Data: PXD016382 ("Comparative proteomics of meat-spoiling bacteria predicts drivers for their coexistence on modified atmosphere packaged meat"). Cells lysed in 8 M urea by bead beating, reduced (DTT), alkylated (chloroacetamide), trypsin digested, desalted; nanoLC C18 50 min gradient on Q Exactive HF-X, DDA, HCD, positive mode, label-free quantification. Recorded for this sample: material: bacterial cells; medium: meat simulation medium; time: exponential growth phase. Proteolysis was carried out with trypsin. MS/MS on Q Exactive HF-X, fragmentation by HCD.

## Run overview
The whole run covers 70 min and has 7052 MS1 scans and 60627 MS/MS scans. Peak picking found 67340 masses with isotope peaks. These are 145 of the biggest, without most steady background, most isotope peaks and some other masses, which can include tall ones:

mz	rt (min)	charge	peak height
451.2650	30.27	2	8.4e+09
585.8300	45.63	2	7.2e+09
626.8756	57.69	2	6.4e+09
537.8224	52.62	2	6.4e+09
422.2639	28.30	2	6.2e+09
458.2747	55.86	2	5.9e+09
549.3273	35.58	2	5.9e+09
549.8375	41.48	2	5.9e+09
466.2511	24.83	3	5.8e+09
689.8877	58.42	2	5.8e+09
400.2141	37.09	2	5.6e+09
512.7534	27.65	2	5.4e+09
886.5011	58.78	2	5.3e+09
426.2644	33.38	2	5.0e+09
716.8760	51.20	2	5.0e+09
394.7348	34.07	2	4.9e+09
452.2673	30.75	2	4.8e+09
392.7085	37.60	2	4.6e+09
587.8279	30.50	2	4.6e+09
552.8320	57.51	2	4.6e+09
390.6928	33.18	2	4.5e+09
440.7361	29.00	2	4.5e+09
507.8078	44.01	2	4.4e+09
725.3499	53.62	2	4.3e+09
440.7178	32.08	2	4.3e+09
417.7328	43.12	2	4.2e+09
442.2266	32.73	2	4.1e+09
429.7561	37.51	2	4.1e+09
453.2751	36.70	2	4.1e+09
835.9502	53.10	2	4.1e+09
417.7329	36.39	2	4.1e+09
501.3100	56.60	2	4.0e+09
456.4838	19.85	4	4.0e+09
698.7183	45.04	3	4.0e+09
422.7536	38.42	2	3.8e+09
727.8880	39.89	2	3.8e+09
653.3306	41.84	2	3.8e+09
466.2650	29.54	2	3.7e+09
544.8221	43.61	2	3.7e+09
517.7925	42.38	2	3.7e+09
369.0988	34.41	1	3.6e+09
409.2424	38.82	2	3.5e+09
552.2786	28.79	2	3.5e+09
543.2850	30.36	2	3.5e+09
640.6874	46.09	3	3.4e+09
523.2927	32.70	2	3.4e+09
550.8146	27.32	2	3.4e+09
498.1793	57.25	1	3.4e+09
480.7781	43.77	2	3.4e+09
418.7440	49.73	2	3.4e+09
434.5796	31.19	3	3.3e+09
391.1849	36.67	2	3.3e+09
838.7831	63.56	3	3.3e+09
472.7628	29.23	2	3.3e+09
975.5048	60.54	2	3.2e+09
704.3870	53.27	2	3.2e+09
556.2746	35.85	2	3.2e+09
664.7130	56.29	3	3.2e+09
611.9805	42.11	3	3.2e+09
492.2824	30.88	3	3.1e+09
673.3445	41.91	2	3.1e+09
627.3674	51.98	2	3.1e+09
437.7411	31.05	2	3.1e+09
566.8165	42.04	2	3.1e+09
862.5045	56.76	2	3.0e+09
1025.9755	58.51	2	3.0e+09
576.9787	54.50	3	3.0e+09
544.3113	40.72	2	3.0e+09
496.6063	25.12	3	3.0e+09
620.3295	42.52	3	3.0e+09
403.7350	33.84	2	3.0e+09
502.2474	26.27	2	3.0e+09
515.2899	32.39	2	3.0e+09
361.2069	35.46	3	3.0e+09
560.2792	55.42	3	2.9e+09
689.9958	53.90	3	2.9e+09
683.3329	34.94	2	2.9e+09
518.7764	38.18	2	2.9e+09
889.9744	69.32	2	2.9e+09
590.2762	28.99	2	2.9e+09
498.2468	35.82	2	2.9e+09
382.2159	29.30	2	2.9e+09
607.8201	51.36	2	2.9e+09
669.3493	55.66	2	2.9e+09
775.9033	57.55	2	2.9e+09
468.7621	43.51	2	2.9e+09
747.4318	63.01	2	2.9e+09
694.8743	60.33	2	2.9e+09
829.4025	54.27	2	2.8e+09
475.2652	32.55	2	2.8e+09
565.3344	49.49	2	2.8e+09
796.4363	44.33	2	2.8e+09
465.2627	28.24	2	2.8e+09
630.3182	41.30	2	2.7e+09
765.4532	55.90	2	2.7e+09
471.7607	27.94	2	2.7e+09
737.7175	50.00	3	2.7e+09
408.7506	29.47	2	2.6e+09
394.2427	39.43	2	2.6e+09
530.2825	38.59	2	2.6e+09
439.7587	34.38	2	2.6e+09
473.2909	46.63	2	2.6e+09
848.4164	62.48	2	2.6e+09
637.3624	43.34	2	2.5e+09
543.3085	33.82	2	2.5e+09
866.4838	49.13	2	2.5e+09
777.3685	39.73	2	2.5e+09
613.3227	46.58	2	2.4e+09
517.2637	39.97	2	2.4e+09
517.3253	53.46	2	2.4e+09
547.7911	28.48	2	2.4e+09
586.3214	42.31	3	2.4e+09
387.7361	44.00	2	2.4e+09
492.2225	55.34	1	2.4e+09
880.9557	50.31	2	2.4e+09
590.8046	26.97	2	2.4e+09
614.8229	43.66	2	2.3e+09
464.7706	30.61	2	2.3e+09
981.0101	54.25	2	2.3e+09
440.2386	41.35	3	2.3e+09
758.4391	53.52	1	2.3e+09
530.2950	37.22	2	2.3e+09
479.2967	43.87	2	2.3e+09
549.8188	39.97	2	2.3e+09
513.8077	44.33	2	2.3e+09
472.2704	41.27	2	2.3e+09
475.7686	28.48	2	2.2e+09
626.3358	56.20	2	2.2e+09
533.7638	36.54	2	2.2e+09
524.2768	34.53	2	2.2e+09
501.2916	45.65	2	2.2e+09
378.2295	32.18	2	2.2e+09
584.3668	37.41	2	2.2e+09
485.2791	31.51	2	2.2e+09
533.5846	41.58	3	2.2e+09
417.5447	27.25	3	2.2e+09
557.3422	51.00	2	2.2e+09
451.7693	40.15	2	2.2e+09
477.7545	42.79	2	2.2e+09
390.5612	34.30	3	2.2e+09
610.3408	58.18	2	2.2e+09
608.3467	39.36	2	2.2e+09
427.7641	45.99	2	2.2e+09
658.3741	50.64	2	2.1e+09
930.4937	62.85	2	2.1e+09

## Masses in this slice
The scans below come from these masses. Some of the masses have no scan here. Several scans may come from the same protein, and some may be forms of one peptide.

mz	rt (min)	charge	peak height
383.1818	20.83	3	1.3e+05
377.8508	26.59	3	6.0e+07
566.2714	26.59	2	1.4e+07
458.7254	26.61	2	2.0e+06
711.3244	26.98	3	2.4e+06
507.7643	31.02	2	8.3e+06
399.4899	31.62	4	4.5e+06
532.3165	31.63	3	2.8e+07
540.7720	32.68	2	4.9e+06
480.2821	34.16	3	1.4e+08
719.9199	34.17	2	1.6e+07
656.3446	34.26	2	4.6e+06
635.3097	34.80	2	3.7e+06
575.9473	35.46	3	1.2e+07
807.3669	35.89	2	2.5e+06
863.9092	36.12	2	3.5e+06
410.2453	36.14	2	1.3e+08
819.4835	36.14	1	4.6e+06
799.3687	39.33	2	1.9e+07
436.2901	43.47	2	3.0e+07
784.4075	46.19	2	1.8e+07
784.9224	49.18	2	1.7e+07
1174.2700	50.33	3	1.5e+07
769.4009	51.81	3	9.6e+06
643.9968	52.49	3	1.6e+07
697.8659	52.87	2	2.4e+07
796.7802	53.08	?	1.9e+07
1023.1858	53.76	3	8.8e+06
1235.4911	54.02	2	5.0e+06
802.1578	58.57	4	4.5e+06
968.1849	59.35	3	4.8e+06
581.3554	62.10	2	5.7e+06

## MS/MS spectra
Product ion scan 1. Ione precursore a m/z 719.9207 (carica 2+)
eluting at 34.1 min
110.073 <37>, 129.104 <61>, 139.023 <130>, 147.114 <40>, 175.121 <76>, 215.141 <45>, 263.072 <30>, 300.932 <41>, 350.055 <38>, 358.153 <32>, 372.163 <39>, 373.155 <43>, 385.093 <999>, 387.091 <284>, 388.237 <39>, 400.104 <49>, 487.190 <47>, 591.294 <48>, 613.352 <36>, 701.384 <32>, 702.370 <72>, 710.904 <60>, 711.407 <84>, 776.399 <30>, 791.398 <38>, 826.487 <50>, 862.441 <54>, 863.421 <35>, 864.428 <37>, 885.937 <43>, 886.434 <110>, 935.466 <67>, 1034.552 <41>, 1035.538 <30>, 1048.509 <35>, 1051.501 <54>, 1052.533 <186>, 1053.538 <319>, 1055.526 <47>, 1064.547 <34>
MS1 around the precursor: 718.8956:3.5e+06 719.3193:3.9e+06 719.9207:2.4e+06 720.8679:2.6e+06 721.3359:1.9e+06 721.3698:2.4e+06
First choice: LASGAGRPIVEVNR
Match confidence: tentative
Could also be: -
Fragment assignments: y1 175.121, y3 388.237, b7 613.352, precursor-H2O²⁺ 710.904, precursor-NH3²⁺ 711.407, y7 826.487, b11-NH3 1034.552

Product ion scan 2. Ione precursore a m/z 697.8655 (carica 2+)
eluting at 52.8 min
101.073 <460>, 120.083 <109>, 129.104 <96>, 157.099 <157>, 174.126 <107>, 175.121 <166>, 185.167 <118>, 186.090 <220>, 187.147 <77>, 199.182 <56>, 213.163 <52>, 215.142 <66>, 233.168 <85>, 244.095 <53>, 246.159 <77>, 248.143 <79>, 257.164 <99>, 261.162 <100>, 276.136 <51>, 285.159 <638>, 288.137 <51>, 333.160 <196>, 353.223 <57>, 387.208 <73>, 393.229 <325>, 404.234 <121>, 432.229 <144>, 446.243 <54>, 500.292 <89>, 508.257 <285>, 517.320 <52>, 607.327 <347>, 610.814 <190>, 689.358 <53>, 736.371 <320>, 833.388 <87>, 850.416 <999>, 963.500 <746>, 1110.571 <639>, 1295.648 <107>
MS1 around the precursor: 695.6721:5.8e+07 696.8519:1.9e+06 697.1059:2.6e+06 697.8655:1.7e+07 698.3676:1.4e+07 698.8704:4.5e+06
First choice: VGQFLNEVDFAR
Match confidence: firm
Could also be: -
Fragment assignments: immonium Q 101.073, immonium F 120.083, a2 129.104, b2 157.099, y1 175.121, internal GQ 186.090, internal FL-CO 233.168, internal NE 244.095, y2 246.159, internal QF-CO 248.143, a3 257.164, internal FL 261.162, internal QF 276.136, b3 285.159, internal GQF 333.160, y3 393.229, a4 404.234, b4 432.229, internal GQFL 446.243, y4 508.257, y5 607.327, y10-H2O²⁺ 610.814, y6 736.371, y7-NH3 833.388, y7 850.416, y8 963.500, y9 1110.571, y11 1295.648

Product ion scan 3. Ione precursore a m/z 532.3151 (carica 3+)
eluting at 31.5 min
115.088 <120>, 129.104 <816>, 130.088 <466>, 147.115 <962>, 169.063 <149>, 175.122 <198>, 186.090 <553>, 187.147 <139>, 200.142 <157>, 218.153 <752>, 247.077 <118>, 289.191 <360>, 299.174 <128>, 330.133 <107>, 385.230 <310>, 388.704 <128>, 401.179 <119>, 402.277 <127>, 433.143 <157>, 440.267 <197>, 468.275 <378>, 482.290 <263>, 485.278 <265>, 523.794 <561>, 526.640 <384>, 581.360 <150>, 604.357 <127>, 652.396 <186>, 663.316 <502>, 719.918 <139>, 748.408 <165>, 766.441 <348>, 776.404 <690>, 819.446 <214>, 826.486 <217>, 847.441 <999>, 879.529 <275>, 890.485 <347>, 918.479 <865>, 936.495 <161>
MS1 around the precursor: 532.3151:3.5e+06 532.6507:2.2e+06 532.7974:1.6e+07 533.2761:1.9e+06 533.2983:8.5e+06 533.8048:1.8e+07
First choice: RLASGAGRPIVEVNR
Match confidence: good
Could also be: -
Fragment assignments: y1 175.122, b8²⁺ 385.230, precursor-NH3³⁺ 526.640, b12²⁺ 604.357, y14²⁺ 719.918, y7 826.486
Looks chimeric with: ERDYVLAAK, charge 2, m/z 532.80; its peaks: y1 147.115, y2 218.153, y3 289.191, b3 401.179, y4 402.277, b5 663.316, b6 776.404, b7 847.441, b8 918.479

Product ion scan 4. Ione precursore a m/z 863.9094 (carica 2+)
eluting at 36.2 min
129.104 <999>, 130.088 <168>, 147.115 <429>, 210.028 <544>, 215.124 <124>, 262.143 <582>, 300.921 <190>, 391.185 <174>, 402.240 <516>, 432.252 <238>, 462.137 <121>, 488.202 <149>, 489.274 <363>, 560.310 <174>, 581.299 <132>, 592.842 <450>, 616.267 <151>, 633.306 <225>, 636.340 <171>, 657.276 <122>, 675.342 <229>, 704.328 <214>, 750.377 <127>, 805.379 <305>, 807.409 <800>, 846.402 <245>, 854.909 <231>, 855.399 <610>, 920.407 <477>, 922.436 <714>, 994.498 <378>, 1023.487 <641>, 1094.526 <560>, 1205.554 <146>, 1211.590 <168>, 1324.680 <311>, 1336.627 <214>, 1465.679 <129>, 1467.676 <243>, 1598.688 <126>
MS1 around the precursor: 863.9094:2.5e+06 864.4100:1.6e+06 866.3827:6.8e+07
First choice: KMMNQATN[+0.9840]GNFGGIDK
Match confidence: firm
Could also be: -
Fragment assignments: y1-H2O 129.104, y1-NH3 130.088, y1 147.115, y2 262.143, b3 391.185, y4 432.252, b4-NH3 488.202, y5 489.274, b5-NH3 616.267, y6 636.340, b6 704.328, y7 750.377, b7 805.379, y8 807.409, precursor-H2O²⁺ 854.909, precursor-NH3²⁺ 855.399, b8 920.407, y9 922.436, y10 1023.487, y11 1094.526, y12-NH3 1205.554, y13 1336.627, b14 1465.679, y14 1467.676, y15 1598.688

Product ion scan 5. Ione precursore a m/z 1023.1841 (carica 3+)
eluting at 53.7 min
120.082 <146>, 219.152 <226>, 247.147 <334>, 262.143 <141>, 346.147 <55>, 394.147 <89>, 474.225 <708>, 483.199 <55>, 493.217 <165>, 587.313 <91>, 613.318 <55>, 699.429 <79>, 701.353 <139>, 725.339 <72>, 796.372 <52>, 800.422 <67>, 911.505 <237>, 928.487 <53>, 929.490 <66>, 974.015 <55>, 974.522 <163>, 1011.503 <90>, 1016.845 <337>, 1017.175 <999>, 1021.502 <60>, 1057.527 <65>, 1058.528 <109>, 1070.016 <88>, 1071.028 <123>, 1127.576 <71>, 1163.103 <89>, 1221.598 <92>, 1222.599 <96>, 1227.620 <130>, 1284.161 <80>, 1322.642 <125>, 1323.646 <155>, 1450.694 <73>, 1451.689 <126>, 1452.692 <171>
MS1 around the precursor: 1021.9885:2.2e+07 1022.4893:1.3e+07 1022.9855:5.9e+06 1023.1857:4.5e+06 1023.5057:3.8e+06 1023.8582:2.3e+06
First choice: QFSHLEAIVNSMTPAEREDPDLINPSR via the M+1 peak
Match confidence: good
Could also be: -
Fragment assignments: immonium F 120.082, b3-NH3 346.147, b4-NH3 483.199, b5 613.318, y6 699.429, b6-NH3 725.339, b7-NH3 796.372, y8 911.505, precursor-H2O³⁺ 1016.845, precursor-NH3³⁺ 1017.175, y18²⁺ 1021.502, b19-NH3²⁺ 1070.016, y19²⁺ 1071.028, y20²⁺ 1127.576, y21²⁺ 1163.103, y22²⁺ 1227.620, y23²⁺ 1284.161

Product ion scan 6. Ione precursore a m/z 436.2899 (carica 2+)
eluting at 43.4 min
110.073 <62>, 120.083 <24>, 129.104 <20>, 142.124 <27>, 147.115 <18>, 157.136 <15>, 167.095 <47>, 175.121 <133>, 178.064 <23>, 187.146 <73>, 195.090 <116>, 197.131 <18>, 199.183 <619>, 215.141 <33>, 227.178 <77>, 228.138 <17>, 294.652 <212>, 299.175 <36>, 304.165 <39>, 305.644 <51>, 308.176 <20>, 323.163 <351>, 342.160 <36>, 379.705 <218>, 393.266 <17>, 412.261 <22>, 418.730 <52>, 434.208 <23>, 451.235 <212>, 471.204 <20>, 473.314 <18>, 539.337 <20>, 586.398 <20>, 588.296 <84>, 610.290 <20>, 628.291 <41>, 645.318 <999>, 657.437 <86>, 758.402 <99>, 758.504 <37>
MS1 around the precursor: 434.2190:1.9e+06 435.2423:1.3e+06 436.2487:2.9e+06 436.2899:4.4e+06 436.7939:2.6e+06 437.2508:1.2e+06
First choice: ITAINIVK
Match confidence: good
Could also be: -
Fragment assignments: y1-H2O 129.104, y1 147.115, a2 187.146, b2-H2O 197.131, b2 215.141, y4 473.314, y5 586.398, y6 657.437

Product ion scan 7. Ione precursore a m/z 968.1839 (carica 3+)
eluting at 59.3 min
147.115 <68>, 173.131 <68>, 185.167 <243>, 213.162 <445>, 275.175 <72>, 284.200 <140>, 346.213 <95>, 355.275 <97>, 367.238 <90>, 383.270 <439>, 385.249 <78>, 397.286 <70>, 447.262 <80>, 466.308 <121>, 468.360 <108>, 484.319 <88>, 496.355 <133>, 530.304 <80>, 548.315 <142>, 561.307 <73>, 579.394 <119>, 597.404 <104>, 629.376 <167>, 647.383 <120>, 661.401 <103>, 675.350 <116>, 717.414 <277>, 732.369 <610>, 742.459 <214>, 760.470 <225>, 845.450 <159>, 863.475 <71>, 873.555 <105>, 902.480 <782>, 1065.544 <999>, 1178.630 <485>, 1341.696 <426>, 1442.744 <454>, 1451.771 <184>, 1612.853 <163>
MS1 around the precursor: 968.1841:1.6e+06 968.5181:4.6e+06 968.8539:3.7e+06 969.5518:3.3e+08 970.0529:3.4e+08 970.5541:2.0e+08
First choice: no reliable match

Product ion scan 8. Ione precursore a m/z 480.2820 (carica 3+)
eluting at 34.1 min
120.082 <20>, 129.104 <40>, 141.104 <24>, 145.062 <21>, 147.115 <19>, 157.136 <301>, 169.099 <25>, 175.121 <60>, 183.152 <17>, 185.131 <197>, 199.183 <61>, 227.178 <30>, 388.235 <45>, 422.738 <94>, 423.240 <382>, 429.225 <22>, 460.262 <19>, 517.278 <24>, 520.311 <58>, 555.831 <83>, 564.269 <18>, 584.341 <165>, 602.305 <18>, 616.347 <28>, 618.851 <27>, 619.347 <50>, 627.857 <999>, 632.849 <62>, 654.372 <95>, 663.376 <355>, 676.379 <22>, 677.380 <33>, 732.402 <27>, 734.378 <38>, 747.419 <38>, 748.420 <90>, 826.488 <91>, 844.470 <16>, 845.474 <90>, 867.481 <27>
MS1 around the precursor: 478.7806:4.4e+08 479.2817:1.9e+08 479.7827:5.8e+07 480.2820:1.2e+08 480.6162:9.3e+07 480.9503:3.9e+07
First choice: LASGAGRPIVEVNR
Match confidence: firm
Could also be: -
Fragment assignments: internal SG 145.062, a2 157.136, y1 175.121, b2 185.131, y3 388.235, y4 517.278, y9²⁺ 520.311, y10²⁺ 555.831, y11²⁺ 584.341, y5 616.347, y12-H2O²⁺ 618.851, y12-NH3²⁺ 619.347, y12²⁺ 627.857, y13-H2O²⁺ 654.372, y13²⁺ 663.376, y7 826.488

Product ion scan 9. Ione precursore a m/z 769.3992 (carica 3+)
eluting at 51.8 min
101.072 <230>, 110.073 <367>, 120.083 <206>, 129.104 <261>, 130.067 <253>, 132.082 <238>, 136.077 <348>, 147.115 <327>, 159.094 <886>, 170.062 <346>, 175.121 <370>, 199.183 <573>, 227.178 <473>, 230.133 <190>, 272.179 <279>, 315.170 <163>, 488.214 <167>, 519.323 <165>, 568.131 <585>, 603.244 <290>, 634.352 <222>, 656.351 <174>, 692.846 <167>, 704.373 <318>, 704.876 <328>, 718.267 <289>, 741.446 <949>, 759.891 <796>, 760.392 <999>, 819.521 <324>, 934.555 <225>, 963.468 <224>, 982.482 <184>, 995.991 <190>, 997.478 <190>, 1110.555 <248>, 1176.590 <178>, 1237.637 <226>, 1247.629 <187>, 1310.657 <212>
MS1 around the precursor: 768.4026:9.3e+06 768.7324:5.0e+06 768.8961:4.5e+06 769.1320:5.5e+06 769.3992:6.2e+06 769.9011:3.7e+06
First choice: not identified

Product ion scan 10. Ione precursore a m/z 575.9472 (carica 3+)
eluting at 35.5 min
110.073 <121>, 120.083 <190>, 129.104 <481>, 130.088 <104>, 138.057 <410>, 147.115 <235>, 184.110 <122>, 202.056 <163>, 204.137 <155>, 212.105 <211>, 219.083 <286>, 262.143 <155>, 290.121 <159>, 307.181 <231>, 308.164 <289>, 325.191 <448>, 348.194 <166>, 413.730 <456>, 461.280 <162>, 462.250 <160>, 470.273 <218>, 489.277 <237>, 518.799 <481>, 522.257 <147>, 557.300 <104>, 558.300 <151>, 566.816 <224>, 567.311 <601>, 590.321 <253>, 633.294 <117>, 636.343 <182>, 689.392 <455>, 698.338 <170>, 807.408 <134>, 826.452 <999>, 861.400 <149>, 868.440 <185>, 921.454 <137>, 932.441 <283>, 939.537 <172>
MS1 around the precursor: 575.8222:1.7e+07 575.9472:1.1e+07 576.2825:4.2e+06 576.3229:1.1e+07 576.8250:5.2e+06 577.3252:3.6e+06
Against scan 4, this peptide measures about 0.98 Da lighter. Recurring here: scan 4's y1, y2, y5, y6 and y8. Moved by the same mass: scan 4's y9 to 921.454.
First choice: KMMNQATNGNFGGIDK
Match confidence: good
Could also be: -
Fragment assignments: immonium F 120.083, y1-H2O 129.104, y1-NH3 130.088, y1 147.115, y2 262.143, y5 489.277, b5 633.294, y6 636.343, y8 807.408, y9 921.454
Looks chimeric with: NPIHVEIGSGK, charge 2, m/z 575.82; its peaks: y2 204.137, b2 212.105, b3 325.191, y4 348.194, y5 461.280, b4 462.250, y6 590.321, y7 689.392, y8 826.452, y9 939.537

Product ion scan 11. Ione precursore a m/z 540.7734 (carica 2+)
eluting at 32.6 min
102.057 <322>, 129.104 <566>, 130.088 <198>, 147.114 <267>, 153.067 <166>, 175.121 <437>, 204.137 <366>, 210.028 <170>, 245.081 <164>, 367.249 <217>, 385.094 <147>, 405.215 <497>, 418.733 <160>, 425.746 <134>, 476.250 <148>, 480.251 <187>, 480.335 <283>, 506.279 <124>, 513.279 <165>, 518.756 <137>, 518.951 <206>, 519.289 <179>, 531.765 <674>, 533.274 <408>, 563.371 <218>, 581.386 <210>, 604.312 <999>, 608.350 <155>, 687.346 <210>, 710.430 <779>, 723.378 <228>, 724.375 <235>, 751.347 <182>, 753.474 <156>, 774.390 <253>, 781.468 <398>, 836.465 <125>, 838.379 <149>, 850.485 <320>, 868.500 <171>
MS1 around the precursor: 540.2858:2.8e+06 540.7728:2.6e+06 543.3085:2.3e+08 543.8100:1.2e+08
First choice: EDLDKFEGK
Match confidence: firm
Could also be: -
Fragment assignments: a1 102.057, y1-H2O 129.104, y1-NH3 130.088, y1 147.114, y2 204.137, b2 245.081, y7²⁺ 418.733, y8²⁺ 476.250, y4 480.251, precursor-H2O²⁺ 531.765, y5 608.350, y6 723.378, y7 836.465

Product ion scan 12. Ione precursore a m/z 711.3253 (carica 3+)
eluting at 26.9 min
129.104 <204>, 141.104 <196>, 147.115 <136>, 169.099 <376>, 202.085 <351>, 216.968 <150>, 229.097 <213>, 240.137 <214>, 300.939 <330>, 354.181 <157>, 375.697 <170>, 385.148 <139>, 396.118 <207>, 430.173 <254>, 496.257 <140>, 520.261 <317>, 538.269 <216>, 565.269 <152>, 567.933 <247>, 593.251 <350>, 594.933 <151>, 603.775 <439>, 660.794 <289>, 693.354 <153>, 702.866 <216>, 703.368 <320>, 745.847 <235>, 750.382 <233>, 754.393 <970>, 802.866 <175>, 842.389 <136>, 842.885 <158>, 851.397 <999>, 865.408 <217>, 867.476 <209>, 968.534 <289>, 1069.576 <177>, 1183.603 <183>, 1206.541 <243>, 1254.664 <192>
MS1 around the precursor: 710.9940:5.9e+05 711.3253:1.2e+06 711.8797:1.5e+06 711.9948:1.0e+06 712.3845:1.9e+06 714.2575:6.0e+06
First choice: unidentified

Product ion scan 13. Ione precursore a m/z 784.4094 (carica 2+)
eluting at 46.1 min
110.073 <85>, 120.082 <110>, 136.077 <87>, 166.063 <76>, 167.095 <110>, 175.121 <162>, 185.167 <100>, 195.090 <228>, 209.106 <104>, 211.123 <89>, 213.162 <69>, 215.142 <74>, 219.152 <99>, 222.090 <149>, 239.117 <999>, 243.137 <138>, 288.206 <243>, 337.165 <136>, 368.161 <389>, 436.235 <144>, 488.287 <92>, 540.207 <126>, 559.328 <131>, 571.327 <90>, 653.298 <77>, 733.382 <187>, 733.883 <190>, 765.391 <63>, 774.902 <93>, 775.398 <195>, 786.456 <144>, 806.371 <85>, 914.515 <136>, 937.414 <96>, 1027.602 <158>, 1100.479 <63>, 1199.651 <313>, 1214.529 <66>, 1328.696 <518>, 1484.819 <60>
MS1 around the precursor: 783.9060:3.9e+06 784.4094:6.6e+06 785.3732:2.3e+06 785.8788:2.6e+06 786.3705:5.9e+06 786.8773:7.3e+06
First choice: THEGDLQNLAAEIR via the M+1 peak
Match confidence: good
Could also be: -
Fragment assignments: immonium H 110.073, y1 175.121, a2 211.123, b2 239.117, y2 288.206, b3 368.161, y4 488.287, b5 540.207, y5 559.328, b6 653.298, y13²⁺ 733.382, y13²⁺ M+1 733.883, precursor-H2O²⁺ 774.902, precursor-NH3²⁺ 775.398, y7 786.456, y8 914.515, y9 1027.602, y11 1199.651, y12 1328.696
Looks chimeric with: IEINYMSNDDLSR, charge 2, m/z 785.37; its peaks: b2 243.137, y7 806.371, y8 937.414, y9 1100.479, y10 1214.529

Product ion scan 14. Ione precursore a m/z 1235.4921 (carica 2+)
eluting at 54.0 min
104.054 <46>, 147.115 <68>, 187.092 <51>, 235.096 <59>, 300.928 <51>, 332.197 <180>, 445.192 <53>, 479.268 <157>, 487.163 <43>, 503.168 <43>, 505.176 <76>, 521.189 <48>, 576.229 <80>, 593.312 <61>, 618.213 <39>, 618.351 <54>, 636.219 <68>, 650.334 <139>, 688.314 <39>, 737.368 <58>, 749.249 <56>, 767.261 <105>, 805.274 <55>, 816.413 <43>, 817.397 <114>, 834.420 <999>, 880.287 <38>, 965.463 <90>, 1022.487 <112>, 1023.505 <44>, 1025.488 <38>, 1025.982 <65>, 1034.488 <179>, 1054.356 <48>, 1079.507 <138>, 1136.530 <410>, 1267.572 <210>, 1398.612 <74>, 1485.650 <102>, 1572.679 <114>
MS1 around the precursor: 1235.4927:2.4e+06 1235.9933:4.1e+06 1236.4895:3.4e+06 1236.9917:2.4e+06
First choice: MMGGSGMDMSSMMGGGMPSGNFGQK
Match confidence: firm
Could also be: -
Fragment assignments: immonium M 104.054, y1 147.115, a2 235.096, y3 332.197, y4 479.268, b6 521.189, y5 593.312, y6 650.334, y7 737.368, b8-H2O 749.249, b8 767.261, y8-H2O 816.413, y8-NH3 817.397, y8 834.420, b9-H2O 880.287, y9 965.463, y10 1022.487, b11-H2O 1054.356, y11 1079.507, y12 1136.530, y13 1267.572, y14 1398.612, y15 1485.650, y16 1572.679

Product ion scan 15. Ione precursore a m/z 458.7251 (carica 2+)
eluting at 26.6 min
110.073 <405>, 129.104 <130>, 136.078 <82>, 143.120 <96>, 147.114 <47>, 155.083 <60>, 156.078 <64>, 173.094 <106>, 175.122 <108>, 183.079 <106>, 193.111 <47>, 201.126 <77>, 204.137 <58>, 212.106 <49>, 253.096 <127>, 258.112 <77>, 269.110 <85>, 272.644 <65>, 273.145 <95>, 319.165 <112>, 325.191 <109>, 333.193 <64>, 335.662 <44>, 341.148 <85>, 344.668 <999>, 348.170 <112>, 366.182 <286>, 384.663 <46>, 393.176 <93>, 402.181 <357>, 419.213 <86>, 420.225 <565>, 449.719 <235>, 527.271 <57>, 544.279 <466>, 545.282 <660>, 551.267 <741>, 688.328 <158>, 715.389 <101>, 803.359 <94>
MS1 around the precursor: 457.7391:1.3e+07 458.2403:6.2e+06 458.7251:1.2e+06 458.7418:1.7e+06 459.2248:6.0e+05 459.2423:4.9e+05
First choice: LDHMSASR
Match confidence: firm
Could also be: -
Fragment assignments: immonium H 110.073, y1 175.122, a2 201.126, internal DH 253.096, internal HM 269.110, y3 333.193, y6-H2O²⁺ 335.662, y6²⁺ 344.668, b3-H2O 348.170, b3 366.182, y7-H2O²⁺ 393.176, y7²⁺ 402.181, y4 420.225, precursor-H2O²⁺ 449.719, y5 551.267, y6 688.328, y7 803.359

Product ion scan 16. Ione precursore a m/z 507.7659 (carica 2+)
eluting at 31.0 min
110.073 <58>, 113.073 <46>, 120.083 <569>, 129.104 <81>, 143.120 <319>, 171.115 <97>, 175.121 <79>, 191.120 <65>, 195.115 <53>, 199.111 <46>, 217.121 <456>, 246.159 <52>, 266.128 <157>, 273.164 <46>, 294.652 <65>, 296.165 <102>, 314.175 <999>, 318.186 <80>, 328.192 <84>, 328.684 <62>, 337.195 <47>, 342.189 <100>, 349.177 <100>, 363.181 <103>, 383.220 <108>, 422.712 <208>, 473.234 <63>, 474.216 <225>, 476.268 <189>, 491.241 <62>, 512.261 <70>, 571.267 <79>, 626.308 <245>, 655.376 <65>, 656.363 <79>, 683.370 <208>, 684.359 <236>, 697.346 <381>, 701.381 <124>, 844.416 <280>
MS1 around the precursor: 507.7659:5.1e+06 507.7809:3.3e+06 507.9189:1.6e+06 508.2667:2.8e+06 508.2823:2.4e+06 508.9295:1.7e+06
First choice: GLFANEHAR
Match confidence: firm
Could also be: -
Fragment assignments: immonium H 110.073, immonium F 120.083, a2 143.120, b2 171.115, y1 175.121, y2 246.159, b3 318.186, y6²⁺ 349.177, y3 383.220, y7²⁺ 422.712, y4 512.261, y5 626.308, y6 697.346, y7 844.416

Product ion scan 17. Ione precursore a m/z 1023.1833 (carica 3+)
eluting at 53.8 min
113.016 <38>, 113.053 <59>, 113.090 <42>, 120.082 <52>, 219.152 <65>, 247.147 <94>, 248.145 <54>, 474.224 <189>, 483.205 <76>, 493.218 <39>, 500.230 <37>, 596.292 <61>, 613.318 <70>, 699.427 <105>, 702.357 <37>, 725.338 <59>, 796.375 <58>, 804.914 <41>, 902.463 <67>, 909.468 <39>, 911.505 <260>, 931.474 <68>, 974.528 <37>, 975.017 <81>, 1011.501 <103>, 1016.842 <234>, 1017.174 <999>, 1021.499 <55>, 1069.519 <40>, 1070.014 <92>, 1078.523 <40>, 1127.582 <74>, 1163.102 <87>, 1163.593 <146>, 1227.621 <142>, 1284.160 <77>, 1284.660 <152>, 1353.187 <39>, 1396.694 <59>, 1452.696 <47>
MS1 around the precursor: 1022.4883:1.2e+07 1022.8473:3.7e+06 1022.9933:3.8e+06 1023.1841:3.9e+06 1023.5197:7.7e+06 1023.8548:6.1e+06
First choice: QFSHLEAIVNSMTPAEREDPDLINPSR via the M+1 peak
Match confidence: good
Could also be: -
Fragment assignments: immonium F 120.082, a2 248.145, b4-NH3 483.205, b4 500.230, b5-NH3 596.292, b5 613.318, y6 699.427, b6-NH3 725.338, b7-NH3 796.375, y14²⁺ 804.914, b8-NH3 909.468, y8 911.505, precursor-H2O³⁺ 1016.842, precursor-NH3³⁺ 1017.174, y18²⁺ 1021.499, b19-H2O²⁺ 1069.519, b19-NH3²⁺ 1070.014, b19²⁺ 1078.523, y20²⁺ 1127.582, y21²⁺ 1163.102, y22²⁺ 1227.621, y23²⁺ 1284.160, y23²⁺ M+1 1284.660

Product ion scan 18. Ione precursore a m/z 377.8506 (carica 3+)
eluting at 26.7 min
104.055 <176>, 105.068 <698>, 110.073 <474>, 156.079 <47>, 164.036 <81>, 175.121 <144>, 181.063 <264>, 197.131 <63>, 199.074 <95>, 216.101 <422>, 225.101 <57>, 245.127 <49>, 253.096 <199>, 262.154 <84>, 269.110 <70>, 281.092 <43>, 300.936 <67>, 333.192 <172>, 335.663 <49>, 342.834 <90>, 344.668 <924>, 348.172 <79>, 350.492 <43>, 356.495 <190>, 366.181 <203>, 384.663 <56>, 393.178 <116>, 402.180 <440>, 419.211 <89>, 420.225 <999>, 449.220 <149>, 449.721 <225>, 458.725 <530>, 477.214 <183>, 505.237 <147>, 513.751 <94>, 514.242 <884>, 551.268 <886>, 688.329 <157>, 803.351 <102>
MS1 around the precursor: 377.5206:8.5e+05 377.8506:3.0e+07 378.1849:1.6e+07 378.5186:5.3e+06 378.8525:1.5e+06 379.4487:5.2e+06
Compared with scan 15, the neutral mass is about 215.09 Da heavier. The two peak together, so the shorter may have broken off the longer in the ion source. Recurring here: that scan's y1, y3, y4, y5, y6, y6²⁺, y7 and y7²⁺.
First choice: SQLDHMSASR
Match confidence: firm
Could also be: -
Fragment assignments: immonium M 104.055, immonium H 110.073, y1 175.121, b2-NH3 199.074, b2 216.101, internal DH-CO 225.101, y2-NH3 245.127, internal DH 253.096, y2 262.154, internal HM 269.110, y3 333.192, y6-H2O²⁺ 335.663, y6²⁺ 344.668, internal LDH 366.181, y7-H2O²⁺ 393.178, y7²⁺ 402.180, y4 420.225, y8-H2O²⁺ 449.721, y8²⁺ 458.725, y9-H2O²⁺ 513.751, y9-NH3²⁺ 514.242, y5 551.268, y6 688.329, y7 803.351

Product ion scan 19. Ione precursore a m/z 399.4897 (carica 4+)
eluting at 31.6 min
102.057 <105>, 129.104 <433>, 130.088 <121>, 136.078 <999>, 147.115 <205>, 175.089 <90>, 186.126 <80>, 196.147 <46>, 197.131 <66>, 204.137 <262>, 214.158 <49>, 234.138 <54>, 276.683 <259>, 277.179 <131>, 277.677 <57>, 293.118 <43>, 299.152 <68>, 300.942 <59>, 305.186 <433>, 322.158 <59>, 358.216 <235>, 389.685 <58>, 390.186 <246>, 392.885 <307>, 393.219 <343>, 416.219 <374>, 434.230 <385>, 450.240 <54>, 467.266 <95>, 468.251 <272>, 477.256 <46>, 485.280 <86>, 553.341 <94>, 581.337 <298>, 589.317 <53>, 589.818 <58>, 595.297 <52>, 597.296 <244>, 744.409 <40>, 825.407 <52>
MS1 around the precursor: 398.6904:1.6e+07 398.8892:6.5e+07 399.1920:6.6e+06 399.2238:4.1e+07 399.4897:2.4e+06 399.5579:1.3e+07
First choice: RLASGAGRPIVEVNR
Match confidence: tentative
Could also be: -
Fragment assignments: b5-H2O²⁺ 234.138, b5-H2O 467.266, b5-NH3 468.251, b5 485.280

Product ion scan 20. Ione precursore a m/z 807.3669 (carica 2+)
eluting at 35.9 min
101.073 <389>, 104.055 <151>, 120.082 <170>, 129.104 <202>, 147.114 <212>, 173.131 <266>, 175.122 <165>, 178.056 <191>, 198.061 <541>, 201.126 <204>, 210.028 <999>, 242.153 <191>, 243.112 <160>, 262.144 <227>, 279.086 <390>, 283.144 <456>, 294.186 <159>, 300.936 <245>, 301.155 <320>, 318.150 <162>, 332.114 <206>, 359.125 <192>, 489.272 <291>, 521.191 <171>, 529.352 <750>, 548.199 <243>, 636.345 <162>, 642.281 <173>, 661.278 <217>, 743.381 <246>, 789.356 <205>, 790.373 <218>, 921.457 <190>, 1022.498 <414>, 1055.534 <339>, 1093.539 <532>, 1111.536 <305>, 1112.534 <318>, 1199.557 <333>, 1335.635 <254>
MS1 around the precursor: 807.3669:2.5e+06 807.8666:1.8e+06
Relative to scan 10, the neutral mass is about 112.10 Da lighter. The peaks in common include that scan's y1, y2, y5, y6 and y9. Moved by the same mass: that scan's b5 to 521.191 (b4 here).
First choice: MM[+15.9949]NQATNGNFGGIDK
Match confidence: tentative
Could also be: M[+15.9949]MNQATNGNFGGIDK [tentative]
Positional isomers that this scan does not fully resolve.
Fragment assignments, taking the likeliest candidate: immonium Q 101.073, immonium M 104.055, immonium F 120.082, y1-H2O 129.104, y1 147.114, y2 262.144, b2 279.086, internal QAT-H2O 283.144, internal QAT 301.155, y5 489.272, b4 521.191, y6 636.345, y8-NH3 790.373, y9 921.457, y10 1022.498, y11 1093.539, y13 1335.635

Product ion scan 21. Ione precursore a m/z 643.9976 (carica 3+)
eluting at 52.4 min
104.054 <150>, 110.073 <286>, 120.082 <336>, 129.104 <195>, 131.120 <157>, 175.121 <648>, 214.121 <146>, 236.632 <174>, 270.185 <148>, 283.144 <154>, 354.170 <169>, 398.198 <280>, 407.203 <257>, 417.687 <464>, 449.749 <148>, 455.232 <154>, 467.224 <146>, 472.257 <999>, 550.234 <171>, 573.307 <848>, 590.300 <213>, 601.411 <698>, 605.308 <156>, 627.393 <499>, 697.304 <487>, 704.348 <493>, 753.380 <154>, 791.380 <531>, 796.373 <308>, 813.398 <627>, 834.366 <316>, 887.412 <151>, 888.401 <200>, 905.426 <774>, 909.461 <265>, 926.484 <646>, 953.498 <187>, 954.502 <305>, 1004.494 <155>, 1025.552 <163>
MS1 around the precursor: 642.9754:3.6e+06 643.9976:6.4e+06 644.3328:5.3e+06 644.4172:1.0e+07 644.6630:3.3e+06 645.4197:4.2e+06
First choice: QFSHLEAIVNSMTPAER
Match confidence: firm
Could also be: -
Fragment assignments: immonium M 104.054, immonium H 110.073, immonium F 120.082, y1 175.121, internal VN 214.121, y4²⁺ 236.632, b7-H2O²⁺ 398.198, b7²⁺ 407.203, y4-NH3 455.232, y4 472.257, y5 573.307, b11-NH3²⁺ 605.308, y6 704.348, y7 791.380, b7-NH3 796.373, b7 813.398, y8-H2O 887.412, y8-NH3 888.401, y8 905.426, b8-NH3 909.461, b8 926.484, y9 1004.494, b9 1025.552

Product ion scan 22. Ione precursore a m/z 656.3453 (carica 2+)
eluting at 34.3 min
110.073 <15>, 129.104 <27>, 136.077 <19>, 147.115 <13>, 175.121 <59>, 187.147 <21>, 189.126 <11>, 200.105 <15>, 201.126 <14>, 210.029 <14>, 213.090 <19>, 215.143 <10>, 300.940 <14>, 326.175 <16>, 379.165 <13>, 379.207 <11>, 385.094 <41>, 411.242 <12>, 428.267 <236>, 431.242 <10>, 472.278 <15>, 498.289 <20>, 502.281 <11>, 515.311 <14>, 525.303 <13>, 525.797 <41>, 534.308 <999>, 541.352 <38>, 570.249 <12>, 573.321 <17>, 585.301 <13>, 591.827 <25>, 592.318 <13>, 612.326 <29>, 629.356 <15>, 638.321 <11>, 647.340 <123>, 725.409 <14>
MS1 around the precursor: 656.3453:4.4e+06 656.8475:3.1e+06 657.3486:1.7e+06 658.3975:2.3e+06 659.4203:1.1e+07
First choice: EDPDLINPSRR
Match confidence: firm
Could also be: -
Fragment assignments: y1 175.121, internal DP 213.090, internal PDL 326.175, y7²⁺ 428.267, y4-NH3 498.289, y4 515.311, y9-H2O²⁺ 525.303, y9-NH3²⁺ 525.797, y9²⁺ 534.308, b5 570.249, y10²⁺ 591.827, y5-NH3 612.326, y5 629.356, precursor-H2O²⁺ 647.340, y6-NH3 725.409

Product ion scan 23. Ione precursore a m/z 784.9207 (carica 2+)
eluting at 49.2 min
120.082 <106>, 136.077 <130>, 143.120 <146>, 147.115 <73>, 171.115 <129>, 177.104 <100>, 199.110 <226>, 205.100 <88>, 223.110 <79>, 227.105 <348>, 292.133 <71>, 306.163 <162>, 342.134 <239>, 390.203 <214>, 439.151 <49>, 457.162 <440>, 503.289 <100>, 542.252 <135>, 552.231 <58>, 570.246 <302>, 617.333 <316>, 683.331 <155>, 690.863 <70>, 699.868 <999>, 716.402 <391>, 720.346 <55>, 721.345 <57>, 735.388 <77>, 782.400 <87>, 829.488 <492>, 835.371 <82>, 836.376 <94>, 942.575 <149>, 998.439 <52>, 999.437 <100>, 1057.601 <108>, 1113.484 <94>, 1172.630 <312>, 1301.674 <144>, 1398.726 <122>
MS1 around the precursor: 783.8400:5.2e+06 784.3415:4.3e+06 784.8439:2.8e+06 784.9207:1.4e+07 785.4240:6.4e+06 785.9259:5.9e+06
First choice: VAPEDDIIVNINEK
Match confidence: firm
Could also be: -
Fragment assignments: a2 143.120, y1 147.115, b2 171.115, internal PE-CO 199.110, internal PE 227.105, internal PED 342.134, y3 390.203, internal PEDD 457.162, y4 503.289, internal PEDDI 570.246, y5 617.333, internal PEDDII 683.331, y12-H2O²⁺ 690.863, y12²⁺ 699.868, y6 716.402, y13²⁺ 735.388, y7 829.488, y8 942.575, y9 1057.601, y10 1172.630, y11 1301.674, y12 1398.726
Looks chimeric with: GFSYNYDADLDMR, charge 2, m/z 783.84; its peaks: b2 205.100, b3 292.133, y2 306.163, y6 720.346, y7 835.371, y8 998.439

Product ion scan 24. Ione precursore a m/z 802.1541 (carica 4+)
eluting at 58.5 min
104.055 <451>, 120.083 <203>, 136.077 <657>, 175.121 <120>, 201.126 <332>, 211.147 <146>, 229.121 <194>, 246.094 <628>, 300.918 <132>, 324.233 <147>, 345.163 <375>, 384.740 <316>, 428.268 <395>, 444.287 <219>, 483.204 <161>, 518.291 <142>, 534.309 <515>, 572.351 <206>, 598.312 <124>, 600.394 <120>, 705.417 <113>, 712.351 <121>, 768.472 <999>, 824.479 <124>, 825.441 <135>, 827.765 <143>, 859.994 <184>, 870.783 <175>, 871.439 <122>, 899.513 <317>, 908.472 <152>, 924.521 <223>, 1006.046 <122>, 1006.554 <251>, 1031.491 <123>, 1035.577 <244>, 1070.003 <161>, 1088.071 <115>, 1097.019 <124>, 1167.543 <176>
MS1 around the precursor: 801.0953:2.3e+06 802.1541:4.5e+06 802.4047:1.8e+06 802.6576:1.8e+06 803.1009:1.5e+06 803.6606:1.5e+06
First choice: QFSHLEAIVN[-17.0265]SMTPAEREDPDLINPSRR
Match confidence: speculative
Could also be: -
Fragment assignments: immonium M 104.055, immonium F 120.083, y1 175.121, y7²⁺ 428.268, b4-NH3 483.204, y9²⁺ 534.309, b13-H2O²⁺ 712.351, b8-H2O 908.472, b19²⁺ 1070.003, b21-NH3²⁺ 1167.543

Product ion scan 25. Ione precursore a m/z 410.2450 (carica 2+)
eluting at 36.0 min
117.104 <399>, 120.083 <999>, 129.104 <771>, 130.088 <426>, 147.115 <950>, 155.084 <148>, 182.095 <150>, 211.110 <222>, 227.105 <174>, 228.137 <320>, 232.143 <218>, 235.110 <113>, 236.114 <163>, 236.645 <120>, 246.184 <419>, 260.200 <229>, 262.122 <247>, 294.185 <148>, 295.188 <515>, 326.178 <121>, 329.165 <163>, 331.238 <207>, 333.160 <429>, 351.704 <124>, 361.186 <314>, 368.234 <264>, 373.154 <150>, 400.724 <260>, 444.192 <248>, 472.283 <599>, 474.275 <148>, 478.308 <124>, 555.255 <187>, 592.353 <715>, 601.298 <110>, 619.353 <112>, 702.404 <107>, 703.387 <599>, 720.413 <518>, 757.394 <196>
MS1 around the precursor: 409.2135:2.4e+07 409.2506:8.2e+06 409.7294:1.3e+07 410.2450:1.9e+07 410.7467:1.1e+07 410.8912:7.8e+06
First choice: VQNFAIK
Match confidence: firm
Could also be: -
Fragment assignments: immonium F 120.083, y1-H2O 129.104, y1-NH3 130.088, y1 147.115, b2-NH3 211.110, b2 228.137, y2 260.200, internal NF 262.122, y3 331.238, internal NFA 333.160, y4 478.308, y5 592.353, y6-NH3 703.387, y6 720.413

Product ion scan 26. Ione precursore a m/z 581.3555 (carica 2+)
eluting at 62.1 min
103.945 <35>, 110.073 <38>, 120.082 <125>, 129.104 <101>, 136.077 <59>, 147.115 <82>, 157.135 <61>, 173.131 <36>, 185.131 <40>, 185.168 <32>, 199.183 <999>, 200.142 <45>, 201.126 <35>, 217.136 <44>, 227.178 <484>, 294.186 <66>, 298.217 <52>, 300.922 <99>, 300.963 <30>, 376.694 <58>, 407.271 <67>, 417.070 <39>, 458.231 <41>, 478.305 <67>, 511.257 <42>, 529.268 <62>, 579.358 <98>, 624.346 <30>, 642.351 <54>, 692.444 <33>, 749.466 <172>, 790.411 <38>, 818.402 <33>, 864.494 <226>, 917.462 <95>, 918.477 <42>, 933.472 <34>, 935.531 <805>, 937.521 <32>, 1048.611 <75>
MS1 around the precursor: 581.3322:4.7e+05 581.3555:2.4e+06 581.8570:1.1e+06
First choice: LLADGLTALFK
Match confidence: firm
Could also be: -
Fragment assignments: immonium F 120.082, y1-H2O 129.104, y1 147.115, internal LA-CO 157.135, internal LA 185.131, a2 199.183, b2 227.178, y2 294.186, b3 298.217, y3 407.271, y4 478.305, y5 579.358, y6 692.444, y7 749.466, y8 864.494, y9 935.531, y10 1048.611

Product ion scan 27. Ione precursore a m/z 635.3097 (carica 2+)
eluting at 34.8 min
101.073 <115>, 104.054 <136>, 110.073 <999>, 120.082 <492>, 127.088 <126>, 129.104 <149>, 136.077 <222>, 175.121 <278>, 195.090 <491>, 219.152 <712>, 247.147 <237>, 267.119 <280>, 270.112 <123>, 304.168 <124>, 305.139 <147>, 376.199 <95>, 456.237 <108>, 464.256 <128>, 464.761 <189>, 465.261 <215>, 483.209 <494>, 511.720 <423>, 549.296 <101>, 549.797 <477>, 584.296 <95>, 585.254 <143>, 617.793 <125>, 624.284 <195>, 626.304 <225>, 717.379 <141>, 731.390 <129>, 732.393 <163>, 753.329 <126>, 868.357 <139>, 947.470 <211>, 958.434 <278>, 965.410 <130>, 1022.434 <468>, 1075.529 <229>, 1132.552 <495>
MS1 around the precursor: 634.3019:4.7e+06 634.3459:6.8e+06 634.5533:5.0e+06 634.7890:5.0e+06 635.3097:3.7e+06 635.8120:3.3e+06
First choice: HGQTEWNLER
Match confidence: firm
Could also be: -
Fragment assignments: immonium Q 101.073, immonium H 110.073, y1 175.121, b2 195.090, y2 304.168, b3-H2O 305.139, precursor-H2O²⁺ 626.304, y5 717.379, y7 947.470, y8 1075.529, y9 1132.552
Looks chimeric with: VFGPDETM[+15.9949]SNR, charge 2, m/z 634.79; its peaks: b2 247.147, y3 376.199, y5 624.284, y6 753.329, y7 868.357, y8 965.410, y9 1022.434

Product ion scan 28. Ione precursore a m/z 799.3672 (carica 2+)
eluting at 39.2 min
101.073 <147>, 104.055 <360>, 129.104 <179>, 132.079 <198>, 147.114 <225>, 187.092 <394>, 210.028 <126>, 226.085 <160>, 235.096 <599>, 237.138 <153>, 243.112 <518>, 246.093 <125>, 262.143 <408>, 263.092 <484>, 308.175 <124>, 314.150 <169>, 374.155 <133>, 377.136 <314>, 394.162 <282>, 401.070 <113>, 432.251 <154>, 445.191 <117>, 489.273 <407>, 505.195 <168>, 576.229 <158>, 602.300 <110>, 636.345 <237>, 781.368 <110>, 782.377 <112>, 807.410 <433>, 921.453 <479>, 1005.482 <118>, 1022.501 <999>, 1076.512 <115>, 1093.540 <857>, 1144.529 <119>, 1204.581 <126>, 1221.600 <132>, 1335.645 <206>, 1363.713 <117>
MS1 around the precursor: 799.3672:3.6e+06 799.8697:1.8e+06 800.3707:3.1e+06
Against scan 10, the neutral mass is about 128.10 Da lighter. Recurring here: that scan's y1, y2, y5, y6, y8 and y9. Shifted by that mass: scan 10's b5 to 505.195 (b4 here).
First choice: MMNQATNGNFGGIDK
Match confidence: firm
Could also be: -
Fragment assignments: immonium Q 101.073, immonium M 104.055, y1-H2O 129.104, y1 147.114, a2 235.096, internal NQ 243.112, internal MN 246.093, y2 262.143, b2 263.092, internal NQA 314.150, internal MNQ 374.155, b3 377.136, y4 432.251, internal MNQA 445.191, y5 489.273, b4 505.195, b5 576.229, y12-H2O²⁺ 602.300, y6 636.345, y8 807.410, y9 921.453, y10-NH3 1005.482, y10 1022.501, y11-NH3 1076.512, y11 1093.540, y12-NH3 1204.581, y12 1221.600, y13 1335.645

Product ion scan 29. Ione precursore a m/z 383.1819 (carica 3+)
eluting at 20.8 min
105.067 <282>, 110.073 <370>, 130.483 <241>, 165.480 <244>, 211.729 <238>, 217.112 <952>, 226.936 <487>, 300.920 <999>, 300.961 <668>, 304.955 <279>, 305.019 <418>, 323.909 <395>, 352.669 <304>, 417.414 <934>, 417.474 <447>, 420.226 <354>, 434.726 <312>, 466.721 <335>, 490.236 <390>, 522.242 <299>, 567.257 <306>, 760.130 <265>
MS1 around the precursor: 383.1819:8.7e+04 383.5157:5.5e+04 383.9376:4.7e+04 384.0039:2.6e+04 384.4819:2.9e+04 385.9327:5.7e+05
Against scan 18, this peptide measures about 15.99 Da heavier. The peaks in common include that scan's y4. Moved by the same mass, divided by the ion's charge: scan 18's y5 to 567.257, y8²⁺ to 466.721.
First choice: SQLDHM[+15.9949]SASR
Match confidence: good
Could also be: -
Fragment assignments: immonium H 110.073, y4 420.226, y8²⁺ 466.721, y9-NH3²⁺ 522.242, y5 567.257

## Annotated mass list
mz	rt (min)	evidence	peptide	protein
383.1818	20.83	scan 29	SQLDHM[+15.9949]SASR	NupC/NupG family nucleoside CNT transporter (A0AB35FYP6)
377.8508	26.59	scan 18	SQLDHMSASR	NupC/NupG family nucleoside CNT transporter (A0AB35FYP6)
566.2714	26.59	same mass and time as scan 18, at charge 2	SQLDHMSASR	NupC/NupG family nucleoside CNT transporter (A0AB35FYP6)
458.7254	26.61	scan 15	LDHMSASR	NupC/NupG family nucleoside CNT transporter (A0AB35FYP6)
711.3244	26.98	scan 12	no label	-
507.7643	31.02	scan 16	GLFANEHAR	NupC/NupG family nucleoside CNT transporter (A0AB35FYP6)
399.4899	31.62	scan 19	RLASGAGRPIVEVNR (only a guess)	ffh, if the peptide is right
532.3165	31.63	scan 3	RLASGAGRPIVEVNR	ffh
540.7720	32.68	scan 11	EDLDKFEGK	Histidine phosphatase family protein (A0AB35G0U8)
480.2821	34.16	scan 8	LASGAGRPIVEVNR	ffh
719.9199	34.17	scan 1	LASGAGRPIVEVNR (uncertain)	ffh, if the peptide is right
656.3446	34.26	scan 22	EDPDLINPSRR	ffh
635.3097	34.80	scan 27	HGQTEWNLER	Histidine phosphatase family protein (A0AB35G0U8)
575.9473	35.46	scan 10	KMMNQATNGNFGGIDK	ffh
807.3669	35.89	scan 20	MM[+15.9949]NQATNGNFGGIDK (site uncertain)	ffh
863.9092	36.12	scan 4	KMMNQATN[+0.9840]GNFGGIDK	ffh
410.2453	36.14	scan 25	VQNFAIK	ffh
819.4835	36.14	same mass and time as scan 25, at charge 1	VQNFAIK	ffh
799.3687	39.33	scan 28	MMNQATNGNFGGIDK	ffh
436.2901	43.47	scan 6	ITAINIVK	Histidine phosphatase family protein (A0AB35G0U8)
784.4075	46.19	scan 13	THEGDLQNLAAEIR via the M+1 peak	Aminopeptidase (A0AB35G084)
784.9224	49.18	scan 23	VAPEDDIIVNINEK	NupC/NupG family nucleoside CNT transporter (A0AB35FYP6)
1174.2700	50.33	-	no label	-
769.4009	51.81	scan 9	no label	-
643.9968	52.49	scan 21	QFSHLEAIVNSMTPAER	ffh
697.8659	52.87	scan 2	VGQFLNEVDFAR	Histidine phosphatase family protein (A0AB35G0U8)
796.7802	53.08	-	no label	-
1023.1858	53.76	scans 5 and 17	QFSHLEAIVNSMTPAEREDPDLINPSR via the M+1 peak	ffh
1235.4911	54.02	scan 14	MMGGSGMDMSSMMGGGMPSGNFGQK	ffh
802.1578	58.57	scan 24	QFSHLEAIVN[-17.0265]SMTPAEREDPDLINPSRR (only a guess)	ffh, if the peptide is right
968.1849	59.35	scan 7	no label	-
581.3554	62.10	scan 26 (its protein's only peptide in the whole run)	LLADGLTALFK	Histidine phosphatase family protein (A0AB35G0W4) (rests on one peptide)

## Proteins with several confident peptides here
- Scans 2, 6, 11 and 27: 4 peptides of Histidine phosphatase family protein (KII88_07445, A0AB35G0U8). These scans cover residues 9-18, 40-51, 62-69 and 112-120 of its 217 residues.
- Scans 3, 4, 5, 8, 10, 14, 17, 20, 21, 22, 25 and 28: 9 peptides of Signal recognition particle protein (ffh, A0AB35FXU4). These scans cover residues 372-399, 401-415 and 425-472 of its 488 residues. Scans 1, 19 and 24 may belong here too.
- Scans 15, 16, 18, 23 and 29: 4 peptides of NupC/NupG family nucleoside CNT transporter (KII88_04165, A0AB35FYP6). These scans cover residues 157-166, 218-231 and 337-345 of its 407 residues.